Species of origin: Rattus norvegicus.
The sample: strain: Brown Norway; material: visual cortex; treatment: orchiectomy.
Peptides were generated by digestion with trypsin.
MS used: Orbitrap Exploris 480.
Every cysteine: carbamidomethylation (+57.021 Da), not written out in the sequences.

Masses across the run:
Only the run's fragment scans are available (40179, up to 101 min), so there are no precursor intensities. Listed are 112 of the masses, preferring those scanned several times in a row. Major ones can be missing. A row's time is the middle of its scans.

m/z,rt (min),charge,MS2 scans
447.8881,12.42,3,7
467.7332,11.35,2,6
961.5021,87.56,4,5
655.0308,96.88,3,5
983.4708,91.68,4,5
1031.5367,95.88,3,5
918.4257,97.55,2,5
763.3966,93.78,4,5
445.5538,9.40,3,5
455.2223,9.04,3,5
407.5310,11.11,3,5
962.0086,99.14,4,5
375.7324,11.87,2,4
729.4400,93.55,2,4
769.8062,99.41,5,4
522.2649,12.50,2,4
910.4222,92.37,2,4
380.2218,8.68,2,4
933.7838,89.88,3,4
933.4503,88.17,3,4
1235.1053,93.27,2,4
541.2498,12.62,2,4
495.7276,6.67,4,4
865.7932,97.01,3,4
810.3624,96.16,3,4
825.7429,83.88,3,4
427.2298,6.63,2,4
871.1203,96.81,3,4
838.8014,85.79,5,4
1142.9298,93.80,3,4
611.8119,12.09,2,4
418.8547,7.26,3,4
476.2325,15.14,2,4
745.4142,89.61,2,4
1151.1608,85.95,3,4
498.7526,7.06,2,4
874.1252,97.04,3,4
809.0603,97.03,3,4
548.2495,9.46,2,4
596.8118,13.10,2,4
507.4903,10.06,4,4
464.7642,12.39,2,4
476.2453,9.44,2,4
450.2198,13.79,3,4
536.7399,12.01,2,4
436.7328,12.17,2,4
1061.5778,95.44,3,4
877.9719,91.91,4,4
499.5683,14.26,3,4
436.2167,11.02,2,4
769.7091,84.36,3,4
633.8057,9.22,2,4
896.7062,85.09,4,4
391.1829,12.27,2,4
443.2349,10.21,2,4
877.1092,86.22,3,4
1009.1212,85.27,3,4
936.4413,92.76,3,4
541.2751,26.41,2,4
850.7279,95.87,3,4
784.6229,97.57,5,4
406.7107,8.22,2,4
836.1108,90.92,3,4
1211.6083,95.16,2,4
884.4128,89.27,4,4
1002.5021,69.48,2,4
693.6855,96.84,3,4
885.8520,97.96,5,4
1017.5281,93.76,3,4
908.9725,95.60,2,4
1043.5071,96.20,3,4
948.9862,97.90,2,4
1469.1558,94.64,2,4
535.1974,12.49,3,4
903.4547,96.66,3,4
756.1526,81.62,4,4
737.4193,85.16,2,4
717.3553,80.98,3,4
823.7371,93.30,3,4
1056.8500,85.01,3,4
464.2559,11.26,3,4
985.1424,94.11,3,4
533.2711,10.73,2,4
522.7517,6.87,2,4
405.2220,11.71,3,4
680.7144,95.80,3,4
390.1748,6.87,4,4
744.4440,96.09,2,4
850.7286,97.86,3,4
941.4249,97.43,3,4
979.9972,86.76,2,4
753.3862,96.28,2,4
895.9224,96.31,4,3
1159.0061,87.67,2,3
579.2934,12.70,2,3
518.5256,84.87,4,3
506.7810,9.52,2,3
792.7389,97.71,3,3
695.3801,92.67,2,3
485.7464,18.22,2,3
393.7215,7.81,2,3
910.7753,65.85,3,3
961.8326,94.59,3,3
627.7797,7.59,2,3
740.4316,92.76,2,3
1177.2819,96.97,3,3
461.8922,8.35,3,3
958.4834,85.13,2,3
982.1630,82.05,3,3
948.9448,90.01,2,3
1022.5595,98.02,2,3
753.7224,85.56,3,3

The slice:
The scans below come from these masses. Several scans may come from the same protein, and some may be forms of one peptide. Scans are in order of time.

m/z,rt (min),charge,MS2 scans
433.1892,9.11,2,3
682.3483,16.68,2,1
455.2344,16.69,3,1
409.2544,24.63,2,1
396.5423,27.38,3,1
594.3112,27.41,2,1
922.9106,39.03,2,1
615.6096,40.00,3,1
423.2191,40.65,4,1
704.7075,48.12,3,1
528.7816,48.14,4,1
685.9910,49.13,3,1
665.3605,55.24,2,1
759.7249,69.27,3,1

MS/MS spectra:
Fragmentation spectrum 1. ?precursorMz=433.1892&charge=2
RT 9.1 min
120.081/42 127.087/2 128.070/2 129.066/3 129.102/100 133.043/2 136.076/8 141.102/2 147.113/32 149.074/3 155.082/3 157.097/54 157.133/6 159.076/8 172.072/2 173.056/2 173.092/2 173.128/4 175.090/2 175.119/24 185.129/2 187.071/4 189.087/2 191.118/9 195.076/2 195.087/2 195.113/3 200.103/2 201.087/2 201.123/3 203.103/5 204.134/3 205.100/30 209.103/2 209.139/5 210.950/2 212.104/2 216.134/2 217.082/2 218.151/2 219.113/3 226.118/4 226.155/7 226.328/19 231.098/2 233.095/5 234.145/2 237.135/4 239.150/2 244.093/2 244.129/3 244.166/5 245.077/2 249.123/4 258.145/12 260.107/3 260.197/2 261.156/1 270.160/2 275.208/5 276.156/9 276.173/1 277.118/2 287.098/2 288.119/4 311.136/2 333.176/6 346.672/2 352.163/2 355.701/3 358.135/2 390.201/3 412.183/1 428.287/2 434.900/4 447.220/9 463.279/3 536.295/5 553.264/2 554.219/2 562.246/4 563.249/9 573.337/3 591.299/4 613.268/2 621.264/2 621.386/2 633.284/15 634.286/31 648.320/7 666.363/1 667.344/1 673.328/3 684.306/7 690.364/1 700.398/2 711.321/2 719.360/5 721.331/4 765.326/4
Top candidate: TMADGNEK 99%
Matched peaks: {"y1": 147.113, "y2": 276.156, "y3": 390.201, "y4": 447.220, "y5": 562.246, "y6": 633.284, "b2": 233.095, "y1-18": 129.102, "y2-18": 258.145, "a2": 205.100}

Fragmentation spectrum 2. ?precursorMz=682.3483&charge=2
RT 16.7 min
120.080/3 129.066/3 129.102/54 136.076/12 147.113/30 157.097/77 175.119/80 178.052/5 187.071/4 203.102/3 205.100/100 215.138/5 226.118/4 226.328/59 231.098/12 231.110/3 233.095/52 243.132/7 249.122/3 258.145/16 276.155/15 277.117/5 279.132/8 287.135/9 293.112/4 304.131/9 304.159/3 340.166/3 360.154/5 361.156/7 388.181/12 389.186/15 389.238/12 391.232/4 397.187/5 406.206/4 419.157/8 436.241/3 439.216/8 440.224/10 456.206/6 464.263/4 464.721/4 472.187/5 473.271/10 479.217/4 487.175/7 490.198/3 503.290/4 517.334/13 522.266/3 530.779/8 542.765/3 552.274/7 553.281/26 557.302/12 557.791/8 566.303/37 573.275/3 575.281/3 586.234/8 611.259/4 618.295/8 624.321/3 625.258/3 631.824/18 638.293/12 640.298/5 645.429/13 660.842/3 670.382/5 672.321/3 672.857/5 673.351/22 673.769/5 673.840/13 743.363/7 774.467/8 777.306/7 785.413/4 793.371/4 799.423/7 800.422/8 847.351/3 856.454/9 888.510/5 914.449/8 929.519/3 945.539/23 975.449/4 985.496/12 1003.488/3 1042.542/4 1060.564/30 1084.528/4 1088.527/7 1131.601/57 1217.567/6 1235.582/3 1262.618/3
Compared with scan 1, the neutral mass is about 498.32 Da heavier. Shared peaks include scan 1's b2, y1 and y2. Moved by the same mass: that scan's y3 to 888.510 (y7 here), y4 to 945.539 (y8 here), y5 to 1060.564 (y9 here), y6 to 1131.601 (y10 here).
Top candidate: TMADGNEKKLEK 99%
Matched peaks: {"y1": 147.113, "y2": 276.155, "y3": 389.238, "y4": 517.334, "y5": 645.429, "y6": 774.467, "y7": 888.510, "y8": 945.539, "y8^2": 473.271, "y9": 1060.564, "y9^2": 530.779, "y10": 1131.601, "y10^2": 566.303, "y11": 1262.618, "y11^2": 631.824, "b2": 233.095, "b3": 304.131, "b4": 419.157, "b8": 847.351, "b9": 975.449, "b10": 1088.527, "b11": 1217.567, "y1-18": 129.102, "y2-18": 258.145, "y7-17^2": 436.241, "y8-18^2": 464.263, "y9-18": 1042.542, "y9-17^2": 522.266, "y10-18^2": 557.302, "y10-17^2": 557.791, "b9-18^2": 479.217, "a2": 205.100, "prec-18^2": 673.351, "prec-17^2": 673.840, "internal AD": 187.071, "internal LE-28": 215.138, "internal LE": 243.132}

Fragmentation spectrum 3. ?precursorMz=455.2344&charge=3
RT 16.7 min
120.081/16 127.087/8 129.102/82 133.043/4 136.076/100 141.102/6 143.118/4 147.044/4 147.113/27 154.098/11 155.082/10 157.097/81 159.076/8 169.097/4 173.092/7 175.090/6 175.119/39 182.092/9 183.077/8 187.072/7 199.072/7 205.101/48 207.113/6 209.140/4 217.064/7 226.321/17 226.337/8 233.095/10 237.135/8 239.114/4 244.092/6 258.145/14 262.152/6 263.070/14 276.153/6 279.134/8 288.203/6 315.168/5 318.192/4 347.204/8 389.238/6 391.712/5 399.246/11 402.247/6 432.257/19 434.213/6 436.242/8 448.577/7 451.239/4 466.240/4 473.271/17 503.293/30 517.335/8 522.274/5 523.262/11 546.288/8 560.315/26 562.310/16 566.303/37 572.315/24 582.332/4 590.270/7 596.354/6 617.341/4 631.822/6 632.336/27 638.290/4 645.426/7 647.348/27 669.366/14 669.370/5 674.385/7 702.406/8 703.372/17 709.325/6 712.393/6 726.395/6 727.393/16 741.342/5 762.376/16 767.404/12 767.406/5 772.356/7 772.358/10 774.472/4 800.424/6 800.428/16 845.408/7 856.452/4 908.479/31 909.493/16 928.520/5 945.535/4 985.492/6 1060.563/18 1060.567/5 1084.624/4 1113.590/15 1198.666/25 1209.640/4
The same neutral mass as scan 2, in a different charge state and at about the same time. Shared peaks include scan 2's y4, y5, y6, y8, y8^2, y9, y10^2 and y11^2.
Top candidate: TMADGNEKKLEK 99%
Matched peaks: {"y1": 147.113, "y2": 276.153, "y3": 389.238, "y4": 517.335, "y5": 645.426, "y6": 774.472, "y8": 945.535, "y8^2": 473.271, "y9": 1060.563, "y10^2": 566.303, "y11^2": 631.822, "b2": 233.095, "y1-18": 129.102, "y2-18": 258.145, "y7-17^2": 436.242, "y9-17^2": 522.274, "y10-18": 1113.590, "a2": 205.101}
Another precursor seems to contribute: YNRKPAETNLR (3+, m/z 454.58): y1 175.119, y2 288.203, y3 402.247, b3 434.213, y4 503.293, b4 562.310, y5 632.336, y6 703.372, y7 800.424, y8 928.520, y9 1084.624, y10 1198.666

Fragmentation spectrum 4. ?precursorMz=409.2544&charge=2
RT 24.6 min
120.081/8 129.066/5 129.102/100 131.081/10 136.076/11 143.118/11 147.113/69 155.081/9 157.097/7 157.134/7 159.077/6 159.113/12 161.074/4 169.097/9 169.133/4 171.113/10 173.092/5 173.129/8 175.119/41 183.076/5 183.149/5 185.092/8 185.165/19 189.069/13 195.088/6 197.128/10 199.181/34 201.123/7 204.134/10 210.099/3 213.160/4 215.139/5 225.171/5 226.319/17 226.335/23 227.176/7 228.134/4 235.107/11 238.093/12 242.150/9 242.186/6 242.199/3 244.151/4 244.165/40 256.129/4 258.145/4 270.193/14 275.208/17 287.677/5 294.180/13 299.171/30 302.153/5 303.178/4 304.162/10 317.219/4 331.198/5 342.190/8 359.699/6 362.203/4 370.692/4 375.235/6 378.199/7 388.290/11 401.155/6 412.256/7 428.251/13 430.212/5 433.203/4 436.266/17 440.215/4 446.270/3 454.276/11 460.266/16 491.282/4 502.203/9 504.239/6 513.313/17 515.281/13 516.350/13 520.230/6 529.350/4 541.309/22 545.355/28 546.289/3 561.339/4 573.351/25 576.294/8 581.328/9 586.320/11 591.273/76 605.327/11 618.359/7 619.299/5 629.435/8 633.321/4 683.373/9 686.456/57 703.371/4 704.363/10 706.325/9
Top candidate: MGIQLKK 90%
Matched peaks: {"y1": 147.113, "y2": 275.208, "y3": 388.290, "y4": 516.350, "y5": 629.435, "y6": 686.456, "b2": 189.069, "b3": 302.153, "b4": 430.212, "y1-18": 129.102, "a2": 161.074}
Another precursor seems to contribute: RLPSSPASPSPK (3+, m/z 408.56): y2 244.165, b2 270.193, y3 331.198, y4 428.251, b4 454.276, y5 515.281, b5 541.309, y6 586.320, y7 683.373

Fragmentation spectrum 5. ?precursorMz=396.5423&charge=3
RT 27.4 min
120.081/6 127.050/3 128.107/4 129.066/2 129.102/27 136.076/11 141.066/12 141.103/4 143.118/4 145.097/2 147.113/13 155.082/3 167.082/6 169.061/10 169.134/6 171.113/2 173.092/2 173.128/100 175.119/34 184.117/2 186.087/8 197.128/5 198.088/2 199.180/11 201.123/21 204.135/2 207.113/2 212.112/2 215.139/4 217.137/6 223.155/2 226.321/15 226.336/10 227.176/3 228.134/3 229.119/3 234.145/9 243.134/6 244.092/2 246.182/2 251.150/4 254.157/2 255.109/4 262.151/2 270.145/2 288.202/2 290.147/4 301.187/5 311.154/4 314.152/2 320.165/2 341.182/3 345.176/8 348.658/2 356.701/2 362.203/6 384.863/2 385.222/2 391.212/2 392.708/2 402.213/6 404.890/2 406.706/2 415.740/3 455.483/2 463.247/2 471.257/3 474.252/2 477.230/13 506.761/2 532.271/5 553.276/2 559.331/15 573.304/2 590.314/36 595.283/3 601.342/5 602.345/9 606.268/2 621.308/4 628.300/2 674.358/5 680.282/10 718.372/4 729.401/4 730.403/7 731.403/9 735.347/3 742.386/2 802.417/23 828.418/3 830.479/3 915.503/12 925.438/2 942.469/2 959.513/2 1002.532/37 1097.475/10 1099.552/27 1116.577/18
Top candidate: ANSLQDRIDR 99%
Matched peaks: {"y1": 175.119, "y2": 290.147, "y4": 559.331, "y5": 674.358, "y6": 802.417, "y7": 915.503, "y8": 1002.532, "y9": 1116.577, "b2": 186.087, "y3-18": 385.222, "y6-18^2": 392.708, "y9-17": 1099.552, "b2-17": 169.061, "b3-18": 255.109}

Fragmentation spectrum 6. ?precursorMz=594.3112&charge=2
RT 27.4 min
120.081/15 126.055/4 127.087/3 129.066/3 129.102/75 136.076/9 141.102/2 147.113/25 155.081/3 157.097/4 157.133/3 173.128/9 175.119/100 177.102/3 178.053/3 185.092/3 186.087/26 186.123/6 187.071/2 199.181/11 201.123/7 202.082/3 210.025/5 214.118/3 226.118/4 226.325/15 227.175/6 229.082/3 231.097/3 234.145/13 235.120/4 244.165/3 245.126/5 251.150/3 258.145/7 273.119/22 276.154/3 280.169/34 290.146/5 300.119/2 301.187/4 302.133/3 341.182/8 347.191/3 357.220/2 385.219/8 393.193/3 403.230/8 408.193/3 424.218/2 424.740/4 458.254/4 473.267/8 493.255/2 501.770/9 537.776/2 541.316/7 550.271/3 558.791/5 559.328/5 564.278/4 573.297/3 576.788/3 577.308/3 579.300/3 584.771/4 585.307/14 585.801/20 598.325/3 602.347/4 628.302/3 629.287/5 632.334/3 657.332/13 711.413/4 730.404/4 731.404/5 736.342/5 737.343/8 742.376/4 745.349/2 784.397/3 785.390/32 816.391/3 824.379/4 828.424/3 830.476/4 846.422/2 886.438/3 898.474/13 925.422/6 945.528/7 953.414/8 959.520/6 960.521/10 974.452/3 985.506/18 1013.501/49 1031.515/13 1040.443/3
The same neutral mass as scan 5, at another charge and at about the same time. Shared peaks include scan 5's b2, y1, y2 and y4.
Top candidate: ANSLQDRIDR 99%
Matched peaks: {"y1": 175.119, "y2": 290.146, "y3": 403.230, "y4": 559.328, "y7^2": 458.254, "y8^2": 501.770, "y9^2": 558.791, "b2": 186.087, "b3": 273.119, "b6": 629.287, "b7": 785.390, "b8": 898.474, "b9": 1013.501, "y3-18": 385.219, "y4-18": 541.316, "y5-17": 657.332, "y8-17": 985.506, "y8-17^2": 493.255, "a3": 245.126, "prec-18^2": 585.307, "prec-17^2": 585.801, "internal SL-28": 173.128, "internal SL": 201.123, "internal NS": 202.082}

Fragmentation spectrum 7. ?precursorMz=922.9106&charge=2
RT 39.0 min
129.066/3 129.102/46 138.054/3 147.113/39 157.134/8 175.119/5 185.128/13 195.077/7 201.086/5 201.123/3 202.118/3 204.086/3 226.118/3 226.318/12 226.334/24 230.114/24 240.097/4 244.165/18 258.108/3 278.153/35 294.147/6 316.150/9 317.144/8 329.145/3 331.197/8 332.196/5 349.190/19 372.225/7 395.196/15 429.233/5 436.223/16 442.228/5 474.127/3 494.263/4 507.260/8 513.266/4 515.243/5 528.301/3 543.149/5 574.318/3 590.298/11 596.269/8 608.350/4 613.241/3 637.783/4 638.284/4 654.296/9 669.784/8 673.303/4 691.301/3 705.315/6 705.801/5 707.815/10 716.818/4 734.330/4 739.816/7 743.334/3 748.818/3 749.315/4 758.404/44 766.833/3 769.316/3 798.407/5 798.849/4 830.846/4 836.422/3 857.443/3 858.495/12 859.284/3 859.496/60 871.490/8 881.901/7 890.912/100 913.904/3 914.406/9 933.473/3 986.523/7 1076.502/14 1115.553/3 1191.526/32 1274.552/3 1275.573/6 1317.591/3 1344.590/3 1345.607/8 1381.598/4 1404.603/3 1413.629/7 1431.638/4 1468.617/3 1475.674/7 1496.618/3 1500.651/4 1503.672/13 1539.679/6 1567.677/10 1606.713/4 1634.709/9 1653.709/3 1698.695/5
Top candidate: LAEQAERYDDM[+15.9949]ASAMK 99%
Matched peaks: {"y1": 147.113, "y2": 278.153, "y3": 349.190, "y4": 436.223, "y5": 507.260, "y6": 654.296, "y7": 769.316, "y14^2": 830.846, "b2": 185.128, "b4": 442.228, "b5": 513.266, "b7": 798.407, "b9": 1076.502, "b10": 1191.526, "b10^2": 596.269, "b11^2": 669.784, "b13": 1496.618, "b13^2": 748.818, "b14": 1567.677, "b15": 1698.695, "y1-18": 129.102, "y6-64": 590.298, "y14-64^2": 798.849, "b12-64": 1345.607, "b13-18^2": 739.816, "b14-64": 1503.672, "b15-64": 1634.709, "a2": 157.134, "a14": 1539.679, "prec-64^2": 890.912, "prec-18^2": 913.904, "prec-17^2": 914.406, "internal ASA": 230.114, "internal AEQ": 329.145, "b13^2 13C": 749.315}

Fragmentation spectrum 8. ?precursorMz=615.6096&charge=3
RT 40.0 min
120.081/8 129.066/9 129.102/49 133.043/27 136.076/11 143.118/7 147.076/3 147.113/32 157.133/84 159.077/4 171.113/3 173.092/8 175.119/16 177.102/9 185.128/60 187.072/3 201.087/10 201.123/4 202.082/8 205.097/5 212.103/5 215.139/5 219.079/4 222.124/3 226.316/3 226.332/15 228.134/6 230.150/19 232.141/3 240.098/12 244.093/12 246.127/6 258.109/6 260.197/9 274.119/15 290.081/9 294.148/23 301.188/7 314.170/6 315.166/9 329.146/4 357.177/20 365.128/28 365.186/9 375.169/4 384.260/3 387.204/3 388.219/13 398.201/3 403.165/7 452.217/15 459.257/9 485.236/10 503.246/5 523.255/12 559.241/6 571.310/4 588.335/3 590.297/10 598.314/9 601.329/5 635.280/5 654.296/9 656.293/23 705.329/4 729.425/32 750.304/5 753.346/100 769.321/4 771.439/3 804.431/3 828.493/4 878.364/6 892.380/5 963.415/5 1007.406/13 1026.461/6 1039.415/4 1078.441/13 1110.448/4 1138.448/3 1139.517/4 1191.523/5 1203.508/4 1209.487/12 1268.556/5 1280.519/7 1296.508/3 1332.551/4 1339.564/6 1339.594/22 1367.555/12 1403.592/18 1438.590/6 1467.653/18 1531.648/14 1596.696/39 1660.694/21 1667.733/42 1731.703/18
The same neutral mass as scan 7, at another charge. A modification may sit on another residue here, which would move the fragments between the two sites. The peaks in common include that scan's b2, b10, y1, y6 and y7.
Top candidate: LAEQAERYDDMASAM[+15.9949]K 99%
Matched peaks: {"y1": 147.113, "y2": 294.148, "y3": 365.186, "y4": 452.217, "y5": 523.255, "y6": 654.296, "y7": 769.321, "y10": 1203.508, "y11": 1332.551, "y12": 1403.592, "y13": 1531.648, "y14": 1660.694, "b2": 185.128, "b3": 314.170, "b10": 1191.523, "y1-18": 129.102, "y2-64": 230.150, "y3-64": 301.188, "y4-64": 388.219, "y5-64": 459.257, "y6-64": 590.297, "y10-64": 1139.517, "y11-64": 1268.556, "y12-64": 1339.594, "y13-64": 1467.653, "y14-64": 1596.696, "y15-64": 1667.733, "a2": 157.133, "internal AEQ": 329.146, "imm Y": 136.076}
Another precursor seems to contribute: GFCLPPHCSR (2+, m/z 615.78): y1 175.119, b2 205.097, b3 365.128, y4 559.241, y5 656.293, y6 753.346, y8 1026.461

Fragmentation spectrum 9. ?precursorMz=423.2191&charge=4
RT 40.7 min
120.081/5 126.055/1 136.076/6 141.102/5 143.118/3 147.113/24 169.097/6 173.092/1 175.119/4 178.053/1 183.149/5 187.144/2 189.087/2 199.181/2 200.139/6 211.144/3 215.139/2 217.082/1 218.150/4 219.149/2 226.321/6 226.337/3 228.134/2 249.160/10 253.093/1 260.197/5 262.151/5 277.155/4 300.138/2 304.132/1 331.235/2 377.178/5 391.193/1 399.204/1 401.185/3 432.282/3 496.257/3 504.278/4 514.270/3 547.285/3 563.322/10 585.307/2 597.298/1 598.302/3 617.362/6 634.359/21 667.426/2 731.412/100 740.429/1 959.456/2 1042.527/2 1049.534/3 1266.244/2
Top candidate: STHGGKIDYIAGLDSR 90%
Matched peaks: {"y1": 175.119, "y2": 262.151, "y3": 377.178, "y5": 547.285, "y7": 731.412, "b2": 189.087, "b9": 959.456, "internal YI-28": 249.160, "internal YI": 277.155, "imm Y": 136.076}
Another precursor seems to contribute: IPAMTIAK (2+, m/z 422.75): y1 147.113, b2 211.144, y2 218.150, y3 331.235, y4 432.282, b5 514.270, y5 563.322, y6 634.359

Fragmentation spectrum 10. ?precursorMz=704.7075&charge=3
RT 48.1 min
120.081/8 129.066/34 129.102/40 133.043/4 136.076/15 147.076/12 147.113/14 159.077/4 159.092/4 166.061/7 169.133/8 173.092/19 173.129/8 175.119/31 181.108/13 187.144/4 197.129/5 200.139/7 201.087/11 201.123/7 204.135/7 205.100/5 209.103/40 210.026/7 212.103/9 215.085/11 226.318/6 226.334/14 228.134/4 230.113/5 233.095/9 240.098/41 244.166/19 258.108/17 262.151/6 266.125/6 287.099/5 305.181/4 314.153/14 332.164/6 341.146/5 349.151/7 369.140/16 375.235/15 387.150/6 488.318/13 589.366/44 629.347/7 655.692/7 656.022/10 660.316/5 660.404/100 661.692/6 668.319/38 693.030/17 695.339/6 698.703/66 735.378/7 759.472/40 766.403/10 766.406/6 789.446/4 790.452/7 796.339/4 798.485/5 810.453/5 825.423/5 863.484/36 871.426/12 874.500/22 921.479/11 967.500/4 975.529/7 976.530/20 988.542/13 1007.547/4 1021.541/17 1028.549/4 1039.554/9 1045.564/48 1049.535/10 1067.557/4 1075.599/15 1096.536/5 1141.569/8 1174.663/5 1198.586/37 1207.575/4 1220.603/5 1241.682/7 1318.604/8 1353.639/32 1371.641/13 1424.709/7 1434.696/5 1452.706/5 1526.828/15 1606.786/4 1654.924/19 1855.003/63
Top candidate: EQEAKREPVGNDVATILSR 99%
Matched peaks: {"y1": 175.119, "y2": 262.151, "y3": 375.235, "y4": 488.318, "y5": 589.366, "y6": 660.404, "y7": 759.472, "y8": 874.500, "y9": 988.542, "y10": 1045.564, "y12": 1241.682, "y14": 1526.828, "y15": 1654.924, "y16^2": 863.484, "y17": 1855.003, "y18^3": 661.692, "b2": 258.108, "b3": 387.150, "b7": 871.426, "b9": 1067.557, "b12": 1353.639, "b13": 1452.706, "b2-18": 240.098, "b3-18": 369.140, "b9-18": 1049.535, "b11-18": 1220.603, "b12-18^2": 668.319, "b13-18": 1434.696, "b15-18": 1606.786, "a2": 230.113, "a9": 1039.554, "a13": 1424.709, "prec-18^3": 698.703, "internal PV-28": 169.133, "internal AT": 173.092, "internal LS-28": 173.129, "internal PV": 197.129, "internal AK": 200.139, "internal EA": 201.087, "internal LS": 201.123, "internal GND": 287.099}
Another precursor seems to contribute: MTVVWDKAVATGK (2+, m/z 703.38): y1 147.113, y2 204.135, b2 233.095, y3 305.181, b3 332.164, y8 789.446, y9 975.529

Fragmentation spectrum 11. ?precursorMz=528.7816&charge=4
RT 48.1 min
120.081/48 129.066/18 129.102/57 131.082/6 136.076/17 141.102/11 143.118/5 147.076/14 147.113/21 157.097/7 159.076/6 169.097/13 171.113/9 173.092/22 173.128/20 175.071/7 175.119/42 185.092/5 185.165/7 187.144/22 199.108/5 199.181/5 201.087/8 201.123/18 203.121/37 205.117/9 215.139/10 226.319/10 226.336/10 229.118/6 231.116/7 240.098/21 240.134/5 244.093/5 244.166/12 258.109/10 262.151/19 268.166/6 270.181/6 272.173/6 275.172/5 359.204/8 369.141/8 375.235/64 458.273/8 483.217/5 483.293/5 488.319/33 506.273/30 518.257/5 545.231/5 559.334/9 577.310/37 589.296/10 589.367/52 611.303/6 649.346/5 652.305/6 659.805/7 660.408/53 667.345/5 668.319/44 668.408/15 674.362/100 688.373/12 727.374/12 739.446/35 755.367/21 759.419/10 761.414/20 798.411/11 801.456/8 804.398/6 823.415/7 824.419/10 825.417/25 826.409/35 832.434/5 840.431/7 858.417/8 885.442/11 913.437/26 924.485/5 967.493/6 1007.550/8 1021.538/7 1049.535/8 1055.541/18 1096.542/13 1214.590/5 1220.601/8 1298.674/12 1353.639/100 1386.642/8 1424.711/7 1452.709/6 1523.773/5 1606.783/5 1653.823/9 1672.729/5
Same neutral mass as scan 10, in a different charge state and at about the same time. Shared peaks include scan 10's b12, b13, y1, y2, y3, y4, y5 and y6.
Top candidate: EQEAKREPVGNDVATILSR 90%
Matched peaks: {"y1": 175.119, "y2": 262.151, "y3": 375.235, "y4": 488.319, "y5": 589.367, "y6": 660.408, "b2": 258.109, "b12": 1353.639, "b13": 1452.709, "b2-18": 240.098, "b3-18": 369.141, "b9-18": 1049.535, "b11-18": 1220.601, "b11-17^2": 611.303, "b12-18^2": 668.319, "b15-18": 1606.783, "a13": 1424.711, "internal PVGND": 483.217}
Another precursor seems to contribute: DSERGPLASPAFSPR (3+, m/z 529.60): y2 272.173, y3 359.204, y4 506.273, b5 545.231, y5 577.310, y6 674.362, b7 755.367, b8 826.409, y8 832.434, b9 913.437

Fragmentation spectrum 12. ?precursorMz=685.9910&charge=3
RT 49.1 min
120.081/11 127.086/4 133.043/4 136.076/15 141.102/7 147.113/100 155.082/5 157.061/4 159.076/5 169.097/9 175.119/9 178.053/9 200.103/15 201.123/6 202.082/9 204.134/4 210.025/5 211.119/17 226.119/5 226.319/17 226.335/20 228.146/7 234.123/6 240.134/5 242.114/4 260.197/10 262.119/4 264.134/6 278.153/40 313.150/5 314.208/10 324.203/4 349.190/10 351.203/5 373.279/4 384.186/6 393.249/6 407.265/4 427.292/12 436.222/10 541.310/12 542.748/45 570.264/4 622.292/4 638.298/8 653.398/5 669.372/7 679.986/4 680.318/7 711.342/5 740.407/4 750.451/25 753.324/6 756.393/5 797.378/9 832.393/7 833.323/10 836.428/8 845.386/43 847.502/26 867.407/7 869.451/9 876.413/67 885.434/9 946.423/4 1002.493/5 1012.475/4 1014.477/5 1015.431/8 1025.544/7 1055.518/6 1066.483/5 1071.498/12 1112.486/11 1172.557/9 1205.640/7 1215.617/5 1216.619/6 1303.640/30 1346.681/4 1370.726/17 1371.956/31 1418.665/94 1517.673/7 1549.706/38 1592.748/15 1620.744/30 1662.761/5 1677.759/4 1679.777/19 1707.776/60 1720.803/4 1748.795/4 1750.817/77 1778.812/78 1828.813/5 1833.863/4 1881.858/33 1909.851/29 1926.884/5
Compared with scan 7, the neutral mass is about 211.14 Da heavier. Shared peaks include that scan's y1, y2, y3 and y4. Shifted by that mass: scan 7's b13 to 1707.776 (b15 here), b14 to 1778.812 (b16 here), b15 to 1909.851 (b17 here).
Top candidate: ARLAEQAERYDDMASAMK 98%
Matched peaks: {"y1": 147.113, "y2": 278.153, "y3": 349.190, "y4": 436.222, "y6": 638.298, "y7": 753.324, "y16": 1828.813, "b2": 228.146, "b5": 541.310, "b6": 669.372, "b7": 740.407, "b8": 869.451, "b9": 1025.544, "b11": 1303.640, "b12": 1418.665, "b13": 1549.706, "b14": 1620.744, "b15": 1707.776, "b16": 1778.812, "b17": 1909.851, "b2-17": 211.119, "b3-17": 324.203, "b15-18^2": 845.386, "b17-18^2": 946.423, "a14": 1592.748, "a15": 1679.777, "a16": 1750.817, "a17": 1881.858, "prec-18^3": 679.986, "prec-17^3": 680.318, "internal AS": 159.076, "internal QA": 200.103, "imm Y": 136.076}

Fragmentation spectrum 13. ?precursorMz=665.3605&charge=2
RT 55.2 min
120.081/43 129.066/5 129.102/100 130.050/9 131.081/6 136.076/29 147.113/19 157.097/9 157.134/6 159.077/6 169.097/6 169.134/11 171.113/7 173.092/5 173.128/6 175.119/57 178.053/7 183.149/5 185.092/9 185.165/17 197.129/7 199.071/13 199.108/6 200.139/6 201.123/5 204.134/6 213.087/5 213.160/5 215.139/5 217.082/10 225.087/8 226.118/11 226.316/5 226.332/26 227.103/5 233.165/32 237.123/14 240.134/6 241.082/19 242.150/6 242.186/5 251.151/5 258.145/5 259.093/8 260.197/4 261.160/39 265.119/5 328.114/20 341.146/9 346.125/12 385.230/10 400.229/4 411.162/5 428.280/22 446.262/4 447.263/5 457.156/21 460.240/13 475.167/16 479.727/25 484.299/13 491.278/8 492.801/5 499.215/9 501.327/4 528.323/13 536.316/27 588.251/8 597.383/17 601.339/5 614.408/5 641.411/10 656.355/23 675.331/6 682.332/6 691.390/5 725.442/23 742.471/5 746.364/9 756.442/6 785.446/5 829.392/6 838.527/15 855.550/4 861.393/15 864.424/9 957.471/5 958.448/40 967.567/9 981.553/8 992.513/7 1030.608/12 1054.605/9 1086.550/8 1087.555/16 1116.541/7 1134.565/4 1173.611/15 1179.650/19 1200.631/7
Top candidate: [+42.0106]-SESELQLVARR 99%
Matched peaks: {"y1": 175.119, "y4": 501.327, "y5": 614.408, "y6": 742.471, "y7": 855.550, "y7^2": 428.280, "y8^2": 492.801, "y9^2": 536.316, "b1": 130.050, "b2": 259.093, "b3": 346.125, "b4": 475.167, "b5": 588.251, "b7": 829.392, "y3-17": 385.230, "y4-17": 484.299, "y5-17": 597.383, "y6-17": 725.442, "y7-17": 838.527, "y8-17": 967.567, "y9-17": 1054.605, "b2-18": 241.082, "b3-18": 328.114, "b4-18": 457.156, "prec-18^2": 656.355}

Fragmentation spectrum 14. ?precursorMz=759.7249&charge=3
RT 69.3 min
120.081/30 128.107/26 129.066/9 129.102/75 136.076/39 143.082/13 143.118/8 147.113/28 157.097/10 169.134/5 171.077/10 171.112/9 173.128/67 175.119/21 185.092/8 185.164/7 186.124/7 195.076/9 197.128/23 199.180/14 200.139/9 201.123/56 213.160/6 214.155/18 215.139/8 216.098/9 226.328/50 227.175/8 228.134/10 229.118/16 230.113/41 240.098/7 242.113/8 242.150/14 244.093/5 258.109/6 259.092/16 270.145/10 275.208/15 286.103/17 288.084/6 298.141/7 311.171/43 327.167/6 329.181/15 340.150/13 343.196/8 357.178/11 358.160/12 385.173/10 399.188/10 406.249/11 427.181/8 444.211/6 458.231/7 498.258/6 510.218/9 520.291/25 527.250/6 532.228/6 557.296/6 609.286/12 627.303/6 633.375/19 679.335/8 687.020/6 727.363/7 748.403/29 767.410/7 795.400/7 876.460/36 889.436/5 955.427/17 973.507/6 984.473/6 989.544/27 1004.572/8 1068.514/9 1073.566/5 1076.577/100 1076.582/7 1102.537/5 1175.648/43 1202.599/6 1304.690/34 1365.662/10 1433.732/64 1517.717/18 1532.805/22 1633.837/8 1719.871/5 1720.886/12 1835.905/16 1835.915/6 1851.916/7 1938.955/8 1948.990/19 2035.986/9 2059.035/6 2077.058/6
Top candidate: VTQLDSTVEEVSLQDINMKK 99%
Matched peaks: {"y1": 147.113, "y2": 275.208, "y3": 406.249, "y4": 520.291, "y5": 633.375, "y6": 748.403, "y7": 876.460, "y8": 989.544, "y9": 1076.577, "y10": 1175.648, "y11": 1304.690, "y12": 1433.732, "y13": 1532.805, "y14": 1633.837, "y15": 1720.886, "y16": 1835.905, "y17": 1948.990, "y18": 2077.058, "b2": 201.123, "b3": 329.181, "b5": 557.296, "y1-18": 129.102, "y18-18": 2059.035, "b3-18": 311.171, "b6-17": 627.303, "b7-18": 727.363, "a2": 173.128, "internal IN-28": 200.139, "internal QL-28": 214.155, "internal QD-28": 216.098, "internal IN": 228.134, "internal LD": 229.118, "internal TQ": 230.113, "internal QL": 242.150, "internal QD": 244.093, "internal EE": 259.092, "internal VEE-18": 340.150, "internal TQL": 343.196, "internal QLD": 357.178, "internal VEE": 358.160, "internal QLDS": 444.211}

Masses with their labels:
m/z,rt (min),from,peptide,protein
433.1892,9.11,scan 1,TMADGNEK,Ywhah
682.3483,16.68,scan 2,TMADGNEKKLEK,Ywhah
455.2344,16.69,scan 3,TMADGNEKKLEK,Ywhah
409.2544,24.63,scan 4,MGIQLKK,Wasf3
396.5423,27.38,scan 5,ANSLQDRIDR,Wasf3
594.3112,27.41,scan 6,ANSLQDRIDR,Wasf3
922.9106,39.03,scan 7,LAEQAERYDDM[+15.9949]ASAMK,Ywhah
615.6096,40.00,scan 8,LAEQAERYDDMASAM[+15.9949]K,Ywhah
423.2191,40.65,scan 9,STHGGKIDYIAGLDSR,Aprt
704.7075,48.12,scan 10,EQEAKREPVGNDVATILSR,Wasf3
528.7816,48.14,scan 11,EQEAKREPVGNDVATILSR,Wasf3
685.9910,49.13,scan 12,ARLAEQAERYDDMASAMK,Ywhah
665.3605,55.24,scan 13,[+42.0106]-SESELQLVARR,Aprt
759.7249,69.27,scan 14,VTQLDSTVEEVSLQDINMKK,Wasf3

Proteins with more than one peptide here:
- Scans 1, 2, 3, 7, 8 and 12: 4 peptides of 14-3-3 protein eta (Ywhah, P68511). These scans cover residues 11-28 and 70-81 of its 246 residues.
- Scans 4, 5, 6, 10, 11 and 14: 4 peptides of Wiskott-Aldrich syndrome protein family member (Wasf3, M0R7F3). These scans cover residues 66-75, 80-99, 450-456 and 462-480 of its 502 residues.
- Scans 9 and 13: 2 peptides of Adenine phosphoribosyltransferase (Aprt, P36972). These scans cover residues 2-12 and 52-67 of its 180 residues.